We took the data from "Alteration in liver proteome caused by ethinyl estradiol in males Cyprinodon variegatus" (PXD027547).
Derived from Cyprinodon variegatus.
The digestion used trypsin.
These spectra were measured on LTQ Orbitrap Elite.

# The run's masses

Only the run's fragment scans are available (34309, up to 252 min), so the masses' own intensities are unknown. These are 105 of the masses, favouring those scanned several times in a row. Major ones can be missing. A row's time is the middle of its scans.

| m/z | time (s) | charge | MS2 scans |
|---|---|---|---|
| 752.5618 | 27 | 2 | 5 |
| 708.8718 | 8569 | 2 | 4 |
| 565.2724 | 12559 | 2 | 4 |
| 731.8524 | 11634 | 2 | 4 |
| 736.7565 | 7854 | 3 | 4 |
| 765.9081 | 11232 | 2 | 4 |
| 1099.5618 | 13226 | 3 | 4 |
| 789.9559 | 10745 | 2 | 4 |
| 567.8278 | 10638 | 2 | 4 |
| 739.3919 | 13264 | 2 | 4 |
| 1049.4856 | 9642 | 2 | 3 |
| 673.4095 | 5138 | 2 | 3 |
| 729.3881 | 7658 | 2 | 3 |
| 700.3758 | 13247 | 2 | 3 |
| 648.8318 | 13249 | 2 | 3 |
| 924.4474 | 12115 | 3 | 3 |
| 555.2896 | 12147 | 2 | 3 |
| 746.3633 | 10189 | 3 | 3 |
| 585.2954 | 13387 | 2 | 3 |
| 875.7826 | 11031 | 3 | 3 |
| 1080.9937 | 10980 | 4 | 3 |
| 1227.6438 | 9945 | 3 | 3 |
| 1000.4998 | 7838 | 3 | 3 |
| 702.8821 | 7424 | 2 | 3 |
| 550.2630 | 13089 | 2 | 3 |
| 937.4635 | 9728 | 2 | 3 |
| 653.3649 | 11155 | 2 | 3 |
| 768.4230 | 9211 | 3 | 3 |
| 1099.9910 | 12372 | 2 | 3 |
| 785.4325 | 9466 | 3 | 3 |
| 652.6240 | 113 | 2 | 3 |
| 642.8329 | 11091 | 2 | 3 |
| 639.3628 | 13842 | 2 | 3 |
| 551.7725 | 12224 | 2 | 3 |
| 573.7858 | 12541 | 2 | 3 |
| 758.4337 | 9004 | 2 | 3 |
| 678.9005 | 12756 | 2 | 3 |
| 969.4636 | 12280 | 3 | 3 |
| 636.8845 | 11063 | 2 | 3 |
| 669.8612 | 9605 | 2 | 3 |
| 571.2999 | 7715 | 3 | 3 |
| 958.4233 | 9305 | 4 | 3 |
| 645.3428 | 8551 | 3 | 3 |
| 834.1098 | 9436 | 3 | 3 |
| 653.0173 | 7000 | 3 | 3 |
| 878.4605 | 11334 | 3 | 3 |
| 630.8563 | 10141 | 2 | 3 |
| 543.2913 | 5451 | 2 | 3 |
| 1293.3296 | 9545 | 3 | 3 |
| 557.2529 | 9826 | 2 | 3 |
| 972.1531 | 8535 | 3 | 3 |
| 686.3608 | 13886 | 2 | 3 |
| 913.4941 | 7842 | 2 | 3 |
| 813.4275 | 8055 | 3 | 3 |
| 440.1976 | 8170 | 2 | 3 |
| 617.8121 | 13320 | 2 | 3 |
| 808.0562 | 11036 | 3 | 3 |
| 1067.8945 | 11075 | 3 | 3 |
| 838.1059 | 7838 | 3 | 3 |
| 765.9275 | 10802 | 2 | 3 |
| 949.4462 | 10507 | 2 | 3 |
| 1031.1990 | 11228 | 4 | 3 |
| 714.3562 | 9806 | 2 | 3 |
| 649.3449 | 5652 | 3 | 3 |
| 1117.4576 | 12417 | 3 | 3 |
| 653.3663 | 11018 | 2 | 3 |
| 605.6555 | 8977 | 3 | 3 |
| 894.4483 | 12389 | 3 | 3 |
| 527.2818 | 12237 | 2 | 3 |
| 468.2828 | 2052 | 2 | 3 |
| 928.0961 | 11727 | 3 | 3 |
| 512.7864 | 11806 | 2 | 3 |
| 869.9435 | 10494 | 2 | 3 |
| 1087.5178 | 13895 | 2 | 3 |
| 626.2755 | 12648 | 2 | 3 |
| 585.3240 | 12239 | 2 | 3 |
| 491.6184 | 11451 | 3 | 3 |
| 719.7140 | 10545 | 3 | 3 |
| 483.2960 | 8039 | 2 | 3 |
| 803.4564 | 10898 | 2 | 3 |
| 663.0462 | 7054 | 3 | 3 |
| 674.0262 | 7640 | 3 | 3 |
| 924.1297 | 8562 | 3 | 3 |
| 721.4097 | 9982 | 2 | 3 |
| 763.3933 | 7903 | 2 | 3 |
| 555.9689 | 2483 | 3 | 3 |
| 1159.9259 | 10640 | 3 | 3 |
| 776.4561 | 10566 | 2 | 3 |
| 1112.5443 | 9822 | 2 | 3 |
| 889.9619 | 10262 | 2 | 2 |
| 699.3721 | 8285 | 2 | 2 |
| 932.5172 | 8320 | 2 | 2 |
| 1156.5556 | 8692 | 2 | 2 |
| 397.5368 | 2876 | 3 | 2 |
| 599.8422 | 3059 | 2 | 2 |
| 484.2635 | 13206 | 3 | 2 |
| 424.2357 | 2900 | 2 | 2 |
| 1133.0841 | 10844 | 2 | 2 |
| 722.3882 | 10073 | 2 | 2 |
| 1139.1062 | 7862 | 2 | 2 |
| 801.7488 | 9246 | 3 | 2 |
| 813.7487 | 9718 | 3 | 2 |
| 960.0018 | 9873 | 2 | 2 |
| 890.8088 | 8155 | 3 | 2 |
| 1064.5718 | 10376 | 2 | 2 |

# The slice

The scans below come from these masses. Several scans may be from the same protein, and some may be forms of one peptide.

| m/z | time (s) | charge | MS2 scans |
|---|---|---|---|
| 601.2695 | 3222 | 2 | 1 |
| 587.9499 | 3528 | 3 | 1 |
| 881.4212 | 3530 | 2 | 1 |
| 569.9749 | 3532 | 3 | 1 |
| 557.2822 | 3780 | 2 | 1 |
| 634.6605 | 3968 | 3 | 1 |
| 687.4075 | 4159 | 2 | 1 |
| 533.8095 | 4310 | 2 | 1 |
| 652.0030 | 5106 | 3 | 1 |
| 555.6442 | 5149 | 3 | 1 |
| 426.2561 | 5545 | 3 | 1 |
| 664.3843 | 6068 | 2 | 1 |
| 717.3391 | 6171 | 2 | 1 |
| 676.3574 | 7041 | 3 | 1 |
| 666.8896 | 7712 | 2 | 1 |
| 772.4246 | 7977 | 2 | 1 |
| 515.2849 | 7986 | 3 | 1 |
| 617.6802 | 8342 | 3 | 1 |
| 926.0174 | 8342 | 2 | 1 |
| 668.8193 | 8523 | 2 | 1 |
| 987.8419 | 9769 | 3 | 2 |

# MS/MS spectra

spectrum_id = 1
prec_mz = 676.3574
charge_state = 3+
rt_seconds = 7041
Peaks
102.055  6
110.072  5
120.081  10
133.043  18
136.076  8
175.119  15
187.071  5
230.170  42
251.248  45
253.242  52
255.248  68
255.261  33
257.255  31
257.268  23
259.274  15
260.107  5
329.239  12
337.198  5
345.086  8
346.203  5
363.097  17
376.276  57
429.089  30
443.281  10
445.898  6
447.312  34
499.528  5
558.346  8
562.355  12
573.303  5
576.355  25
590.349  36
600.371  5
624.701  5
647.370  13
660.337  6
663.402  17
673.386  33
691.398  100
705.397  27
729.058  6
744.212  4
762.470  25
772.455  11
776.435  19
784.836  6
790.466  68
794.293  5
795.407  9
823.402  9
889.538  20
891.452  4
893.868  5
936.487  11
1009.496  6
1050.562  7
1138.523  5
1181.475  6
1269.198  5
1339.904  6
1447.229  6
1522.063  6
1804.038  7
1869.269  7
Candidate peptides:
1. [+229.1629]-VGGFTVVC[+57.0215]SDAEEAK[+229.1629] (prob. 99%)
What each peak is: 102.055 = imm(E) | 120.081 = imm(F) | 133.043 = imm(C(cam)) | 187.071 = internal-DA | 230.170 = whole tag | 260.107 = internal-VC[+57.0215] | 329.239 = b1 | 345.086 = internal-C[+57.0215]SD-H2O | 363.097 = internal-C[+57.0215]SD | 376.276 = y1 | 443.281 = b3 | 447.312 = y2 | 558.346 = y3-H2O | 562.355 = a4 | 576.355 = y3 | 590.349 = b4 | 663.402 = a5 | 673.386 = b5-H2O | 691.398 = b5 | 705.397 = y4 | 762.470 = a6 | 772.455 = b6-H2O | 776.435 = y5 | 790.466 = b6 | 889.538 = b7 | 1138.523 = y8

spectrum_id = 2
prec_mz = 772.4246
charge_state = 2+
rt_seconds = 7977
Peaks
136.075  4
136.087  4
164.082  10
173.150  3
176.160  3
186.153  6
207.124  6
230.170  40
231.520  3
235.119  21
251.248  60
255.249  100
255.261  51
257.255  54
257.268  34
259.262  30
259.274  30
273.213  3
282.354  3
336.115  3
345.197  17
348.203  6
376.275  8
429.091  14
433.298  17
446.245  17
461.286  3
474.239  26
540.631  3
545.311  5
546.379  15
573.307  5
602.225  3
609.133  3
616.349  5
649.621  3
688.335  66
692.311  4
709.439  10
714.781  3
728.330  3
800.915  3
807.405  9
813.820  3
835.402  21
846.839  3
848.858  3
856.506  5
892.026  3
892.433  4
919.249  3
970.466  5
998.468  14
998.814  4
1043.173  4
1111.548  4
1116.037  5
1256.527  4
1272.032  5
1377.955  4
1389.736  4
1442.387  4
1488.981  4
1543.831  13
Candidate peptides:
1. [+229.1629]-DEVDFYLGK[+229.1629] (prob. 99%)
What each peak is: 136.075 = imm(Y) | 230.170 = whole tag | 345.197 = b1 | 376.275 = y1 | 433.298 = y2 | 446.245 = a2 | 474.239 = b2 | 545.311 = a3 | 546.379 = y3 | 573.307 = b3 | 688.335 = b4 | 709.439 = y4 | 807.405 = a5 | 835.402 = b5 | 856.506 = y5 | 970.466 = a6 | 998.468 = b6 | 1111.548 = b7 | 1543.831 = parent

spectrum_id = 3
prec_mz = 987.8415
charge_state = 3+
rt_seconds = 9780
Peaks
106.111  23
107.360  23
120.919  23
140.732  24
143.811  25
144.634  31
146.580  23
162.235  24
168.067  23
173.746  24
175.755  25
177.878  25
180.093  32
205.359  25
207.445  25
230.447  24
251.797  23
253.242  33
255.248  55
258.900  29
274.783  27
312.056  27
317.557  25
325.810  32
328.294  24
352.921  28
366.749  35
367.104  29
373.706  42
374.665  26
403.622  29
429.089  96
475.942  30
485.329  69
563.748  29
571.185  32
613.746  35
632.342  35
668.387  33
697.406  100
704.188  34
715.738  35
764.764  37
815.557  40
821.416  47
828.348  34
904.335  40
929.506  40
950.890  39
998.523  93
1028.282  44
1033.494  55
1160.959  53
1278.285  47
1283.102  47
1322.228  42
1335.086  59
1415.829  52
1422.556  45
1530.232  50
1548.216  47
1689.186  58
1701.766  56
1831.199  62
Candidate peptides:
1. [+229.1629]-IAAPDVSDVVLGQYVGDPN[+0.9840]GEGDSK[+229.1629] (prob. 30%)
What each peak is: 485.329 = b3 | 697.406 = b5 | 821.416 = y6 | 998.523 = b8 | 1033.494 = y8

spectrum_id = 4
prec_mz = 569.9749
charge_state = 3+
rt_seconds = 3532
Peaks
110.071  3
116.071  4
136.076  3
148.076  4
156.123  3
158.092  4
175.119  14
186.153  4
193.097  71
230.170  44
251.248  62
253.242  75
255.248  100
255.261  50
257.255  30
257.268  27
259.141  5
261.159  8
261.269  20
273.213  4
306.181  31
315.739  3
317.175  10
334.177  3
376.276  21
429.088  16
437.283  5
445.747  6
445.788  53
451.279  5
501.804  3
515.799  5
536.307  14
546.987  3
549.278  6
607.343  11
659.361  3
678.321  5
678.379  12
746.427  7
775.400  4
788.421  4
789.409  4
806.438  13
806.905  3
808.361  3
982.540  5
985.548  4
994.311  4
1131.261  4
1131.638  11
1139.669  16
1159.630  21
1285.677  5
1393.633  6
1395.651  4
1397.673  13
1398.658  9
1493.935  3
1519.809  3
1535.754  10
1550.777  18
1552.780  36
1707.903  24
Candidate peptides:
1. [+229.1629]-AK[+229.1629]NEEEWSTR (prob. 90%)
What each peak is: 158.092 = y1-NH3 | 175.119 = y1 | 230.170 = whole tag | 259.141 = y2-NH3 | 273.213 = a1 | 451.279 = b4^2+ | 515.799 = b5^2+ | 549.278 = y4 | 678.321 = y5 | 1131.638 = a6 | 1159.630 = b6 | 1707.903 = parent

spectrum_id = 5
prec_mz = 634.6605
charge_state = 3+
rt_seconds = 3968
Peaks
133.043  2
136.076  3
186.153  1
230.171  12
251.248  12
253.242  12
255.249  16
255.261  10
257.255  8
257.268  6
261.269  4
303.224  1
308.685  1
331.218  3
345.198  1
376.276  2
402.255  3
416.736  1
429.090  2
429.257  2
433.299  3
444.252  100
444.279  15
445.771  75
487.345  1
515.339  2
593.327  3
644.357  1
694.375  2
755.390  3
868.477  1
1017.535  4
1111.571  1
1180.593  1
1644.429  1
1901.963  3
Candidate peptides:
1. [+229.1629]-EREQLC[+57.0215]YTC[+57.0215]GK[+229.1629] (prob. 90%)
What each peak is: 133.043 = imm(C(cam)) | 136.076 = imm(Y) | 230.171 = whole tag | 331.218 = a1 | 376.276 = y1 | 433.299 = y2 | 593.327 = y3 | 644.357 = b3 | 694.375 = y4 | 755.390 = b4-NH3 | 868.477 = b5-NH3 | 1901.963 = parent

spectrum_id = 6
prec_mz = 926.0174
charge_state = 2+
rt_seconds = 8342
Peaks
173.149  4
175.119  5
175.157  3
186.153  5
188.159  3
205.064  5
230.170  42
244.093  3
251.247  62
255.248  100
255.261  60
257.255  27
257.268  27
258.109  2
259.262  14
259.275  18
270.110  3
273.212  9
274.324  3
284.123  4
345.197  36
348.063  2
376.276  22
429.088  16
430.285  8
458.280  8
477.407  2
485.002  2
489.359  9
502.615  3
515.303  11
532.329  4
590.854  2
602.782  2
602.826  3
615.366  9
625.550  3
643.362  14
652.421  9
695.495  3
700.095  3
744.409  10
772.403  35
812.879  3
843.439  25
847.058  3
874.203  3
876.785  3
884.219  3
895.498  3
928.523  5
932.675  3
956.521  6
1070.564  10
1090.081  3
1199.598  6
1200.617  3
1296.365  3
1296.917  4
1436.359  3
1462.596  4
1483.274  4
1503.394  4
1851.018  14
Candidate peptides:
1. [+229.1629]-DLGQEALNEYLK[+229.1629] (prob. 99%)
What each peak is: 230.170 = whole tag | 345.197 = b1 | 376.276 = y1 | 430.285 = a2 | 458.280 = b2 | 489.359 = y2 | 515.303 = b3 | 615.366 = a4 | 643.362 = b4 | 652.421 = y3 | 744.409 = a5 | 772.403 = b5 | 843.439 = b6 | 895.498 = y5 | 928.523 = a7 | 956.521 = b7 | 1070.564 = b8 | 1199.598 = b9 | 1851.018 = parent

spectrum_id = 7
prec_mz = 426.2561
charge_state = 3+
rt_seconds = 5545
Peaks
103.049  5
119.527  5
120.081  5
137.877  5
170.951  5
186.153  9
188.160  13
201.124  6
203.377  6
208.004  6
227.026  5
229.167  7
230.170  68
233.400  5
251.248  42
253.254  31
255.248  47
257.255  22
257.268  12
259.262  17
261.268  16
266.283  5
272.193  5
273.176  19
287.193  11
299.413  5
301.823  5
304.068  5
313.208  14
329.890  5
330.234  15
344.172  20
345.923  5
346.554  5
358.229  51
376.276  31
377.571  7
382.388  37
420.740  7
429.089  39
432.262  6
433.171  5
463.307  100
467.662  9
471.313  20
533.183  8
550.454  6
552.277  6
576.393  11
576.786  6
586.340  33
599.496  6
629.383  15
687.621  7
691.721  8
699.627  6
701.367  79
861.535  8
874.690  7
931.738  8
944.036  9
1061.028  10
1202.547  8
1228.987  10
Candidate peptides:
1. [+229.1629]-GALDDISK[+229.1629] (prob. 99%)
What each peak is: 230.170 = whole tag | 287.193 = b1 | 330.234 = a2 | 358.229 = b2 | 376.276 = y1 | 463.307 = y2 | 471.313 = b3 | 576.393 = y3 | 586.340 = b4 | 701.367 = b5

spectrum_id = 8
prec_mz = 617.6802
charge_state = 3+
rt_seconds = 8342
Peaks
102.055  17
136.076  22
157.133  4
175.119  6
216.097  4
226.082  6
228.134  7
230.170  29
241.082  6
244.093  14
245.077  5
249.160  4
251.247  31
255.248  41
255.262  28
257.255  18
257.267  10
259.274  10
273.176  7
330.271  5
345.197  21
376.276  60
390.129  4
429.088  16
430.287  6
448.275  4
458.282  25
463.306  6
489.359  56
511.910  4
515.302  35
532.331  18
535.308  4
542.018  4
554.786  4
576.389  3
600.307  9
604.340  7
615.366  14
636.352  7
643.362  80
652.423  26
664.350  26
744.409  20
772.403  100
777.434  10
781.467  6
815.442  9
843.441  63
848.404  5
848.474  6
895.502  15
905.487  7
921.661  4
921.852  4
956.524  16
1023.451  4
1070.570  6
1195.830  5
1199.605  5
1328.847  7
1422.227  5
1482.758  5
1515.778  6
Same neutral mass as scan 6, at another charge and at about the same time. Shared peaks include scan 6's b6, b7, b8, b9, y1, y2, y3 and y5.
Candidate peptides:
1. [+229.1629]-DLGQEALNEYLK[+229.1629] (prob. 99%)
What each peak is: 102.055 = imm(E) | 136.076 = imm(Y) | 216.097 = internal-NE-CO | 226.082 = internal-NE-H2O | 228.134 = internal-LN | 230.170 = whole tag | 244.093 = internal-NE | 345.197 = b1 | 376.276 = y1 | 430.287 = a2 | 458.282 = b2 | 489.359 = y2 | 515.302 = b3 | 615.366 = a4 | 643.362 = b4 | 652.423 = y3 | 744.409 = a5 | 772.403 = b5 | 781.467 = y4 | 815.442 = a6 | 843.441 = b6 | 895.502 = y5 | 956.524 = b7 | 1070.570 = b8 | 1199.605 = b9
Likely interfering peptide: [+229.1629]-FASEIAGVEDLGTTGR (3+), giving 175.119 = y1 | 448.275 = b2 | 535.308 = b3 | 604.340 = y6 | 664.350 = b4 | 777.434 = b5 | 848.474 = b6 | 905.487 = b7

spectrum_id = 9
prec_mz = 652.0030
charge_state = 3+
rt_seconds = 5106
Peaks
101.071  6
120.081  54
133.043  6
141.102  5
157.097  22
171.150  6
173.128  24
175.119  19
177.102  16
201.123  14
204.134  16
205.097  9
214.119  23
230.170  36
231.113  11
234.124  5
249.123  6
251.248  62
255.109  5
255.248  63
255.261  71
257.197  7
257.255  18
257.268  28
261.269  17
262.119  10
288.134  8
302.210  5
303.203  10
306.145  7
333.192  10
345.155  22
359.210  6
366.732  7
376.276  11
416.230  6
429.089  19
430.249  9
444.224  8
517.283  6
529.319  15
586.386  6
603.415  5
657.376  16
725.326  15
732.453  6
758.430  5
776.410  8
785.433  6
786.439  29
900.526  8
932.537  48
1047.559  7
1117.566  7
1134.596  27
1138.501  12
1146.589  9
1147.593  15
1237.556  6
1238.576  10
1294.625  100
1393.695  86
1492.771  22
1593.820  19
Candidate peptides:
1. VGGFTVVC[+57.0215]SDAEEAK[+229.1629]R (prob. 99%)
What each peak is: 120.081 = imm(F) | 133.043 = imm(C(cam)) | 157.097 = b2 | 175.119 = y1 | 214.119 = b3 | 230.170 = whole tag | 262.119 = internal-GGF | 288.134 = internal-GFT-H2O | 302.210 = y3^2+ | 306.145 = internal-GFT | 366.732 = y4^2+ | 444.224 = b5-H2O | 586.386 = y3-NH3 | 603.415 = y3 | 732.453 = y4 | 932.537 = y6 | 1047.559 = y7 | 1117.566 = y8-NH3 | 1134.596 = y8 | 1294.625 = y9 | 1393.695 = y10 | 1492.771 = y11 | 1593.820 = y12

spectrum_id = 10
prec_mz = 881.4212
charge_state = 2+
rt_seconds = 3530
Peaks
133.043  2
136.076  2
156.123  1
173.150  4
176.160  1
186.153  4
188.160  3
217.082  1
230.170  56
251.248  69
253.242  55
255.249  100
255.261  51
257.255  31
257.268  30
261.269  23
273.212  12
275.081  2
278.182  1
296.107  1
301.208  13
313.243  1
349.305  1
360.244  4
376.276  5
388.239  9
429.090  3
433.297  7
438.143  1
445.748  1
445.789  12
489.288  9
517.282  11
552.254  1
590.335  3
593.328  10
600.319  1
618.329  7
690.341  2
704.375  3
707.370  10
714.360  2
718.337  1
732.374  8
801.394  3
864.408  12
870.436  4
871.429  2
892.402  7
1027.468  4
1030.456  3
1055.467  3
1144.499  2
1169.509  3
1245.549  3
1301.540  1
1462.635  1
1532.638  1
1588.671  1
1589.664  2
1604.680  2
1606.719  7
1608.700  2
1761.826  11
Candidate peptides:
1. [+229.1629]-ASETNC[+57.0215]YNC[+57.0215]GK[+229.1629] (prob. 99%)
What each peak is: 133.043 = imm(C(cam)) | 136.076 = imm(Y) | 230.170 = whole tag | 273.212 = a1 | 301.208 = b1 | 360.244 = a2 | 376.276 = y1 | 388.239 = b2 | 433.297 = y2 | 438.143 = internal-NC[+57.0215]Y | 489.288 = a3 | 517.282 = b3 | 590.335 = a4 | 593.328 = y3 | 600.319 = b4-H2O | 618.329 = b4 | 690.341 = y4-NH3 | 704.375 = a5 | 707.370 = y4 | 714.360 = b5-H2O | 732.374 = b5 | 864.408 = a6 | 870.436 = y5 | 892.402 = b6 | 1027.468 = a7 | 1030.456 = y6 | 1055.467 = b7 | 1144.499 = y7 | 1169.509 = b8 | 1245.549 = y8 | 1761.826 = parent

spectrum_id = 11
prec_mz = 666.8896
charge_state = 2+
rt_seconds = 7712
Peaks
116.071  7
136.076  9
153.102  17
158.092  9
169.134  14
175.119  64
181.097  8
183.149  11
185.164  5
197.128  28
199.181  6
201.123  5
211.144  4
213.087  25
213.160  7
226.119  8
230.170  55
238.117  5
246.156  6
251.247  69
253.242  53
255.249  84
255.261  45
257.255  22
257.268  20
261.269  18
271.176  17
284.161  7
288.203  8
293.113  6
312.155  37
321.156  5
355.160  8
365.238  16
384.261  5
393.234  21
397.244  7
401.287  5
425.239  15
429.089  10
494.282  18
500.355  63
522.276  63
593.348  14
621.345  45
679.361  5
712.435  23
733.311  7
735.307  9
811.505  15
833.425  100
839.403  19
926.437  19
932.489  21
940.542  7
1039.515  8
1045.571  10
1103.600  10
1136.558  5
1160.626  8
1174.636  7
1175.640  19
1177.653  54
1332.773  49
Candidate peptides:
1. [+229.1629]-YEVPDVLIR (prob. 99%)
What each peak is: 136.076 = imm(Y) | 158.092 = y1-NH3 | 175.119 = y1 | 230.170 = whole tag | 271.176 = y2-NH3 | 288.203 = y2 | 312.155 = internal-VPD | 365.238 = a1 | 384.261 = y3-NH3 | 393.234 = b1 | 401.287 = y3 | 425.239 = internal-PDVL | 494.282 = a2 | 500.355 = y4 | 522.276 = b2 | 593.348 = a3 | 621.345 = b3 | 712.435 = y6 | 811.505 = y7 | 833.425 = b5 | 932.489 = b6 | 940.542 = y8 | 1045.571 = b7 | 1332.773 = parent

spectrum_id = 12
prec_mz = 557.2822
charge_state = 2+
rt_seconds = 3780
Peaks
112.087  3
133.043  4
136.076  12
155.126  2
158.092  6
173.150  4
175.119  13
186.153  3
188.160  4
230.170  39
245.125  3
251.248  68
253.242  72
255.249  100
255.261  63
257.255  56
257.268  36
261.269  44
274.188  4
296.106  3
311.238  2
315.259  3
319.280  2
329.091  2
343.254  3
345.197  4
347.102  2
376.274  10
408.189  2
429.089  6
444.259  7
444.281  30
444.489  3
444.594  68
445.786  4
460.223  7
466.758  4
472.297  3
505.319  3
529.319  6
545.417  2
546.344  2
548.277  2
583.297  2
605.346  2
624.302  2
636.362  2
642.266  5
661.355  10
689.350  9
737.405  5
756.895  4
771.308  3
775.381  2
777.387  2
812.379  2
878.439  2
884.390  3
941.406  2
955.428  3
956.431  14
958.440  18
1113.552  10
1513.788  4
Candidate peptides:
1. [+229.1629]-LEGC[+57.0215]YSR (prob. 90%)
What each peak is: 112.087 = imm(R-NH3) | 133.043 = imm(C(cam)) | 136.076 = imm(Y) | 158.092 = y1-NH3 | 175.119 = y1 | 230.170 = whole tag | 245.125 = y2-NH3 | 315.259 = a1 | 343.254 = b1 | 408.189 = y3-NH3 | 472.297 = b2 | 529.319 = b3 | 548.277 = parent-H2O^2+ | 642.266 = y5 | 661.355 = a4 | 689.350 = b4 | 771.308 = y6 | 1113.552 = parent

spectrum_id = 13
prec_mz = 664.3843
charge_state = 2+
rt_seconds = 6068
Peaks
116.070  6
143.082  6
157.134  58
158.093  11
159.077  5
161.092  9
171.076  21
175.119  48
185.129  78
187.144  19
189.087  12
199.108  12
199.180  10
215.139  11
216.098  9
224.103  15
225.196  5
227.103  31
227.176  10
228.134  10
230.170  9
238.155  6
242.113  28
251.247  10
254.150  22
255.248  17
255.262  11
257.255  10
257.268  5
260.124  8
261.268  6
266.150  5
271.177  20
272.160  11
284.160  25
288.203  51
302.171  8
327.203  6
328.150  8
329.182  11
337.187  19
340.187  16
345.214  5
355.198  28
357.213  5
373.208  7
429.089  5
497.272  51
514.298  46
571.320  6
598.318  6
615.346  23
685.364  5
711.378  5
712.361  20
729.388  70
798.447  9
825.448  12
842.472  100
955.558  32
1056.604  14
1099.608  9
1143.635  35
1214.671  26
Candidate peptides:
1. IASTILNTPELR (prob. 99%)
What each peak is: 157.134 = a2 | 158.093 = y1-NH3 | 159.077 = internal-AS | 161.092 = internal-ST-CO | 171.076 = internal-ST-H2O | 175.119 = y1 | 185.129 = b2 | 187.144 = internal-TI-CO | 189.087 = internal-ST | 199.108 = internal-TP | 199.180 = internal-IL-CO | 215.139 = internal-TI | 216.098 = internal-NT | 227.103 = internal-PE | 227.176 = internal-IL | 228.134 = internal-LN | 242.113 = internal-AST-H2O | 254.150 = b3-H2O | 260.124 = internal-AST | 271.177 = y2-NH3 | 272.160 = b3 | 284.160 = internal-STI-H2O | 288.203 = y2 | 302.171 = internal-STI | 328.150 = internal-TPE | 329.182 = internal-LNT | 340.187 = internal-PEL | 345.214 = a4 | 355.198 = b4-H2O | 373.208 = b4 | 497.272 = y4-NH3 | 514.298 = y4 | 598.318 = y5-NH3 | 615.346 = y5 | 711.378 = y6-H2O | 712.361 = y6-NH3 | 729.388 = y6 | 825.448 = y7-NH3 | 842.472 = y7 | 955.558 = y8 | 1056.604 = y9 | 1143.635 = y10 | 1214.671 = y11

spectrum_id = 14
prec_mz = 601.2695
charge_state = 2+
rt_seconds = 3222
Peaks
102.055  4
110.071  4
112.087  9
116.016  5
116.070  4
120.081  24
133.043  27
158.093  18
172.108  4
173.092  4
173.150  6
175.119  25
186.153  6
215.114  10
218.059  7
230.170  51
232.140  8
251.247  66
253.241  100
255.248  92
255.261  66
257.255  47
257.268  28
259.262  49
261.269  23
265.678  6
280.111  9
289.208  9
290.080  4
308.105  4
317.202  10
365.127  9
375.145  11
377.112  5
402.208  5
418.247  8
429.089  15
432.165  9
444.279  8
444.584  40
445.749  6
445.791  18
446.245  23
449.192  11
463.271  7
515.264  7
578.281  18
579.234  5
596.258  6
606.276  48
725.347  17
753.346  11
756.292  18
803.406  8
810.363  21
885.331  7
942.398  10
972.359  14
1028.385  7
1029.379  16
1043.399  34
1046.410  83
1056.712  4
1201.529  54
Candidate peptides:
1. [+229.1629]-SEC[+57.0215]FGC[+57.0215]GR (prob. 99%)
What each peak is: 102.055 = imm(E) | 112.087 = imm(R-NH3) | 120.081 = imm(F) | 133.043 = imm(C(cam)) | 158.093 = y1-NH3 | 175.119 = y1 | 215.114 = y2-NH3 | 230.170 = whole tag | 232.140 = y2 | 289.208 = a1 | 317.202 = b1 | 365.127 = internal-C[+57.0215]FG | 375.145 = y3-NH3 | 418.247 = a2 | 432.165 = y4-NH3 | 446.245 = b2 | 449.192 = y4 | 578.281 = a3 | 579.234 = y5-NH3 | 596.258 = y5 | 606.276 = b3 | 725.347 = a4 | 753.346 = b4 | 756.292 = y6 | 810.363 = b5 | 885.331 = y7 | 1201.529 = parent

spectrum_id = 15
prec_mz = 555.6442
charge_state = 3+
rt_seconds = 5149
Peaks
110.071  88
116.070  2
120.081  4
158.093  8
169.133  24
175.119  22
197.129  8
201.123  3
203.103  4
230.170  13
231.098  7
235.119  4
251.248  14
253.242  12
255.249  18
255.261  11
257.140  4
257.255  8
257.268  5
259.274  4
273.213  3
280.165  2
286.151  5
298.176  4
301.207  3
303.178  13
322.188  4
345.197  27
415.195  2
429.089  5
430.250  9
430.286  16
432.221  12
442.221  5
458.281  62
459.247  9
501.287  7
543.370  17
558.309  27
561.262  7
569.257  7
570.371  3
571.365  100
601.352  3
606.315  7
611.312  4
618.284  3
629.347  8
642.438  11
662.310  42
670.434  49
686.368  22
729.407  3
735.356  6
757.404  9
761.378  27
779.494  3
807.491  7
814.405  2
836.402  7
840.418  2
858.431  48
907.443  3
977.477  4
Candidate peptides:
1. [+229.1629]-DLLVHPVTEEGAR (prob. 99%)
What each peak is: 110.071 = imm(H) | 158.093 = y1-NH3 | 169.133 = internal-PV-CO | 175.119 = y1 | 197.129 = internal-PV | 201.123 = internal-VT | 203.103 = internal-TE-CO | 230.170 = whole tag | 231.098 = internal-TE | 235.119 = internal-HP | 280.165 = internal-PVT-H2O | 286.151 = y3-NH3 | 298.176 = internal-PVT | 303.178 = y3 | 345.197 = b1 | 415.195 = y4-NH3 | 430.286 = a2 | 432.221 = y4 | 458.281 = b2 | 543.370 = a3 | 561.262 = y5 | 571.365 = b3 | 642.438 = a4 | 662.310 = y6 | 670.434 = b4 | 761.378 = y7 | 779.494 = a5 | 807.491 = b5 | 840.418 = y8-H2O | 858.431 = y8 | 977.477 = y9-H2O

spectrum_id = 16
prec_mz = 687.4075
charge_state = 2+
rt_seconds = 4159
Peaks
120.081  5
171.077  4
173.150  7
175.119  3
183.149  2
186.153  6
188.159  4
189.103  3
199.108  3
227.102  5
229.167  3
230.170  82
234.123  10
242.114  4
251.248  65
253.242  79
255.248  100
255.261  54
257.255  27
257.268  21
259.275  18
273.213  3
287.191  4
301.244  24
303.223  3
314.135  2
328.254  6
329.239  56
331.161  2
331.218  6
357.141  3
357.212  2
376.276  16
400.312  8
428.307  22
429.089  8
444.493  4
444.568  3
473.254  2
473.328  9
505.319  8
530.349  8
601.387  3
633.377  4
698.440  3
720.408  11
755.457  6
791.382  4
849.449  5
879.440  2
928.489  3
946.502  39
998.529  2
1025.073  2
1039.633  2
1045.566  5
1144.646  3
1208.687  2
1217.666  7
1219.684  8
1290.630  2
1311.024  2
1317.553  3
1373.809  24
Candidate peptides:
1. [+229.1629]-VVPESQEK[+229.1629] (prob. 99%)
What each peak is: 230.170 = whole tag | 301.244 = a1 | 314.135 = internal-PES | 329.239 = b1 | 376.276 = y1 | 400.312 = a2 | 428.307 = b2 | 505.319 = y2 | 633.377 = y3 | 720.408 = y4 | 849.449 = y5 | 928.489 = y6-H2O | 946.502 = y6 | 998.529 = b7 | 1045.566 = y7 | 1373.809 = parent

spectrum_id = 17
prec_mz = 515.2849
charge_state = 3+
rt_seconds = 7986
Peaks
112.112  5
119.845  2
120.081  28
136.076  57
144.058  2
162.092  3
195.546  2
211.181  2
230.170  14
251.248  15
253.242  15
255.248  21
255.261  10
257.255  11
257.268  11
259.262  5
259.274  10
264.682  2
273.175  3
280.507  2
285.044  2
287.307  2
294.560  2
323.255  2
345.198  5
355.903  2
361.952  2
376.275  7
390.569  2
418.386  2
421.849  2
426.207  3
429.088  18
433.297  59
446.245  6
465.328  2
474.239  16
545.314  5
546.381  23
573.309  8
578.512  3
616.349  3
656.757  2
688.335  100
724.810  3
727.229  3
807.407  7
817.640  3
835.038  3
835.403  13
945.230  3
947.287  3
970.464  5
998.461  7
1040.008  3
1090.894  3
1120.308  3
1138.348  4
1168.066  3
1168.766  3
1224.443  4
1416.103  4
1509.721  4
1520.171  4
Same neutral mass as scan 2, in a different charge state and at about the same time. The peaks in common include that scan's b2, b3, b4, b5, b6, y1, y2 and y3.
Candidate peptides:
1. [+229.1629]-DEVDFYLGK[+229.1629] (prob. 99%)
What each peak is: 120.081 = imm(F) | 136.076 = imm(Y) | 230.170 = whole tag | 345.198 = b1 | 376.275 = y1 | 433.297 = y2 | 446.245 = a2 | 474.239 = b2 | 545.314 = a3 | 546.381 = y3 | 573.309 = b3 | 688.335 = b4 | 807.407 = a5 | 835.403 = b5 | 998.461 = b6

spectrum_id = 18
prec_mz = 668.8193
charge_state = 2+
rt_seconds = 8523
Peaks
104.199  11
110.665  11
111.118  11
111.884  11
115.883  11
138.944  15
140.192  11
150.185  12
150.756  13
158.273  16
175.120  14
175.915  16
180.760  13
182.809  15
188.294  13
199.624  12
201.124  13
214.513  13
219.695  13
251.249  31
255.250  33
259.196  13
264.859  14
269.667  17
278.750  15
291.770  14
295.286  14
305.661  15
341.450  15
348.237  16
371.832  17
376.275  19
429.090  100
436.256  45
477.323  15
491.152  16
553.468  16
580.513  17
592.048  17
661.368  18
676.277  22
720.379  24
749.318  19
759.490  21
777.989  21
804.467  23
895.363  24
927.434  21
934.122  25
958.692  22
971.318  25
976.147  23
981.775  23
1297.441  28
Candidate peptides: no confident match

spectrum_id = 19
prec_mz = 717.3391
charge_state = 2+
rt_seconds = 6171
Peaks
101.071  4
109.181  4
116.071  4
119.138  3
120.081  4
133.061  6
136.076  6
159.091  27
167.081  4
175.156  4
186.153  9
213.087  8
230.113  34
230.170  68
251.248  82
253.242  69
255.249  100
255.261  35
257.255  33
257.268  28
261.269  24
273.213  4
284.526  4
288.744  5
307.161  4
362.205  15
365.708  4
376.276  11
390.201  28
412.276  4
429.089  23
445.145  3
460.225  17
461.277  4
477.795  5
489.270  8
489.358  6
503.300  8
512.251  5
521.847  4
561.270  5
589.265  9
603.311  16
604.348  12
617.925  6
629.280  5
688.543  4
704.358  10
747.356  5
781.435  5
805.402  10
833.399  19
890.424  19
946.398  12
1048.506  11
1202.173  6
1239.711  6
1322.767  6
Candidate peptides:
1. [+229.1629]-C[+57.0215]VNTEGWQPN (prob. 99%)
What each peak is: 101.071 = imm(Q) | 133.061 = y1 | 159.091 = imm(W) | 213.087 = y2-NH3 | 230.113 = y2 | 230.170 = whole tag | 362.205 = a1 | 390.201 = b1 | 461.277 = a2 | 489.270 = b2 | 603.311 = b3 | 704.358 = b4 | 805.402 = a5 | 833.399 = b5 | 890.424 = b6

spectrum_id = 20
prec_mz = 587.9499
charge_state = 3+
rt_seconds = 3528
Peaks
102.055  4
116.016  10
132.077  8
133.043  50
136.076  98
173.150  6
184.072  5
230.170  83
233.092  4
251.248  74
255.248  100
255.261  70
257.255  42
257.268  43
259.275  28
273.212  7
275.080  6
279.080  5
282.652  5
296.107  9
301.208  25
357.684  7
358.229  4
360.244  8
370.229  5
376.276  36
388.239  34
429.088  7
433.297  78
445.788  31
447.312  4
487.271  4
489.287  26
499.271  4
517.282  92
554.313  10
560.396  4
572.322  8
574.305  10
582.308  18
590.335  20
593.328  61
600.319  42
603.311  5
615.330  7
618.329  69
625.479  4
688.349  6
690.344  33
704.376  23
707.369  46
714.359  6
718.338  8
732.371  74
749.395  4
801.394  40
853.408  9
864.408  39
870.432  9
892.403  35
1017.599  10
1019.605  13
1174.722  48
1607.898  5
Same neutral mass as scan 10, at another charge and at about the same time. Shared peaks include that scan's b4, b5, b6, y1, y2, y3, y4 and y5.
Candidate peptides:
1. [+229.1629]-ASETNC[+57.0215]YNC[+57.0215]GK[+229.1629] (prob. 99%)
What each peak is: 102.055 = imm(E) | 133.043 = imm(C(cam)) | 136.076 = imm(Y) | 230.170 = whole tag | 273.212 = a1 | 275.080 = internal-NC[+57.0215] | 301.208 = b1 | 360.244 = a2 | 370.229 = b2-H2O | 376.276 = y1 | 388.239 = b2 | 433.297 = y2 | 489.287 = a3 | 499.271 = b3-H2O | 517.282 = b3 | 590.335 = a4 | 593.328 = y3 | 600.319 = b4-H2O | 618.329 = b4 | 690.344 = y4-NH3 | 704.376 = a5 | 707.369 = y4 | 714.359 = b5-H2O | 732.371 = b5 | 853.408 = y5-NH3 | 864.408 = a6 | 870.432 = y5 | 892.403 = b6

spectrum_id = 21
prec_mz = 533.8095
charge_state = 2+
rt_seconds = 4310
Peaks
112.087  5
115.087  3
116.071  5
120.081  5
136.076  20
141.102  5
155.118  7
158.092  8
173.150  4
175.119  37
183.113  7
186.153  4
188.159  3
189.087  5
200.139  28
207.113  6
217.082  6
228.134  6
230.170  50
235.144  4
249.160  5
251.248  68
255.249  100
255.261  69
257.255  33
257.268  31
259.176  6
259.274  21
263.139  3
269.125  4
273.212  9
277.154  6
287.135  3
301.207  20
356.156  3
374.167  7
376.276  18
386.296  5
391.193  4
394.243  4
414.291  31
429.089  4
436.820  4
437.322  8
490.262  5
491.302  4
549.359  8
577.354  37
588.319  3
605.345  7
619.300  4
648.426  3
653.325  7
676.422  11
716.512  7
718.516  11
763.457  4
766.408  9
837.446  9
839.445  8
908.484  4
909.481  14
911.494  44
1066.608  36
Candidate peptides:
1. [+229.1629]-ALYVSER (prob. 99%)
What each peak is: 112.087 = imm(R-NH3) | 136.076 = imm(Y) | 158.092 = y1-NH3 | 175.119 = y1 | 230.170 = whole tag | 273.212 = a1 | 287.135 = y2-NH3 | 301.207 = b1 | 374.167 = y3-NH3 | 386.296 = a2 | 391.193 = y3 | 414.291 = b2 | 490.262 = y4 | 549.359 = a3 | 577.354 = b3 | 648.426 = a4 | 653.325 = y5 | 676.422 = b4 | 763.457 = b5 | 766.408 = y6 | 1066.608 = parent

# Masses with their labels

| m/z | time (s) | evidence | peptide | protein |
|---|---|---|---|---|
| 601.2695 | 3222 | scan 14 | [+229.1629]-SEC[+57.0215]FGC[+57.0215]GR | CCHC-type zinc finger, nucleic acid binding protein a (A0A3Q2GIR4) |
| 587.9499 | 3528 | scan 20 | [+229.1629]-ASETNC[+57.0215]YNC[+57.0215]GK[+229.1629] | CCHC-type zinc finger, nucleic acid binding protein a (A0A3Q2GIR4) |
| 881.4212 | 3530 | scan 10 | [+229.1629]-ASETNC[+57.0215]YNC[+57.0215]GK[+229.1629] | CCHC-type zinc finger, nucleic acid binding protein a (A0A3Q2GIR4) |
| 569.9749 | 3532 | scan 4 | [+229.1629]-AK[+229.1629]NEEEWSTR | Oxysterol-binding protein (A0A3Q2CZ15) |
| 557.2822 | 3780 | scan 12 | [+229.1629]-LEGC[+57.0215]YSR | Large ribosomal subunit protein eL33 (A0A3Q2G7M4) |
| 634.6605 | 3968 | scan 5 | [+229.1629]-EREQLC[+57.0215]YTC[+57.0215]GK[+229.1629] | CCHC-type zinc finger, nucleic acid binding protein a (A0A3Q2GIR4) |
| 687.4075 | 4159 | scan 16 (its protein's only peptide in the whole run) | [+229.1629]-VVPESQEK[+229.1629] | Acetyl-coenzyme A synthetase (A0A3Q2CCA5) (rests on one peptide) |
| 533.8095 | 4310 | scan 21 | [+229.1629]-ALYVSER | Cytosolic 10-formyltetrahydrofolate dehydrogenase-like (A0A3Q2CQS0) |
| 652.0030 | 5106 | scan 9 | VGGFTVVC[+57.0215]SDAEEAK[+229.1629]R | Aspartate aminotransferase (A0A3Q2FD41) |
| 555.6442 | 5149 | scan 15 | [+229.1629]-DLLVHPVTEEGAR | Neutral alpha-glucosidase AB (A0A3Q2CWG7) |
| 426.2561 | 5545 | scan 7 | [+229.1629]-GALDDISK[+229.1629] | Aspartate aminotransferase (A0A3Q2FD41) |
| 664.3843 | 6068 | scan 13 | IASTILNTPELR | Aspartate aminotransferase (A0A3Q2FD41) |
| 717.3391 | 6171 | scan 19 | [+229.1629]-C[+57.0215]VNTEGWQPN | Adenosylhomocysteinase like 1 (A0A3Q2CCV2) |
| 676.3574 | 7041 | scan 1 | [+229.1629]-VGGFTVVC[+57.0215]SDAEEAK[+229.1629] | Aspartate aminotransferase (A0A3Q2FD41) |
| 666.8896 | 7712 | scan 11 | [+229.1629]-YEVPDVLIR | Neutral alpha-glucosidase AB (A0A3Q2CWG7) |
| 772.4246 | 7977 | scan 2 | [+229.1629]-DEVDFYLGK[+229.1629] | Large ribosomal subunit protein eL33 (A0A3Q2G7M4) |
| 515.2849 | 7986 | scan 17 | [+229.1629]-DEVDFYLGK[+229.1629] | Large ribosomal subunit protein eL33 (A0A3Q2G7M4) |
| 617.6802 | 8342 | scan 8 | [+229.1629]-DLGQEALNEYLK[+229.1629] | Cytosolic 10-formyltetrahydrofolate dehydrogenase-like (A0A3Q2CQS0) |
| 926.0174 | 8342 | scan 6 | [+229.1629]-DLGQEALNEYLK[+229.1629] | Cytosolic 10-formyltetrahydrofolate dehydrogenase-like (A0A3Q2CQS0) |
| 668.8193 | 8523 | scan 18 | unassigned | - |
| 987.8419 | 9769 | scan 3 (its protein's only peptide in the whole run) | [+229.1629]-IAAPDVSDVVLGQYVGDPN[+0.9840]GEGDSK[+229.1629] (only a guess) | Glucose-6-phosphate 1-dehydrogenase (A0A3Q2GRN3), if the peptide is right (rests on one peptide) |

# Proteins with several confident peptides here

- Scans 1, 7, 9 and 13: 4 peptides of Aspartate aminotransferase (A0A3Q2FD41). These scans cover residues 191-198, 286-301 and 324-335 of its 428 residues.
- Scans 2, 12 and 17: 2 peptides of Large ribosomal subunit protein eL33 (A0A3Q2G7M4). These scans cover residues 30-45 of its 110 residues.
- Scans 5, 10, 14 and 20: 3 peptides of CCHC-type zinc finger, nucleic acid binding protein a (A0A3Q2GIR4). These scans cover residues 7-14, 82-92 and 142-152 of its 166 residues.
- Scans 6, 8 and 21: 2 peptides of Cytosolic 10-formyltetrahydrofolate dehydrogenase-like (A0A3Q2CQS0). These scans cover residues 113-119 and 150-161 of its 169 residues.
- Scans 11 and 15: 2 peptides of Neutral alpha-glucosidase AB (A0A3Q2CWG7). These scans cover residues 106-114 and 759-771 of its 951 residues.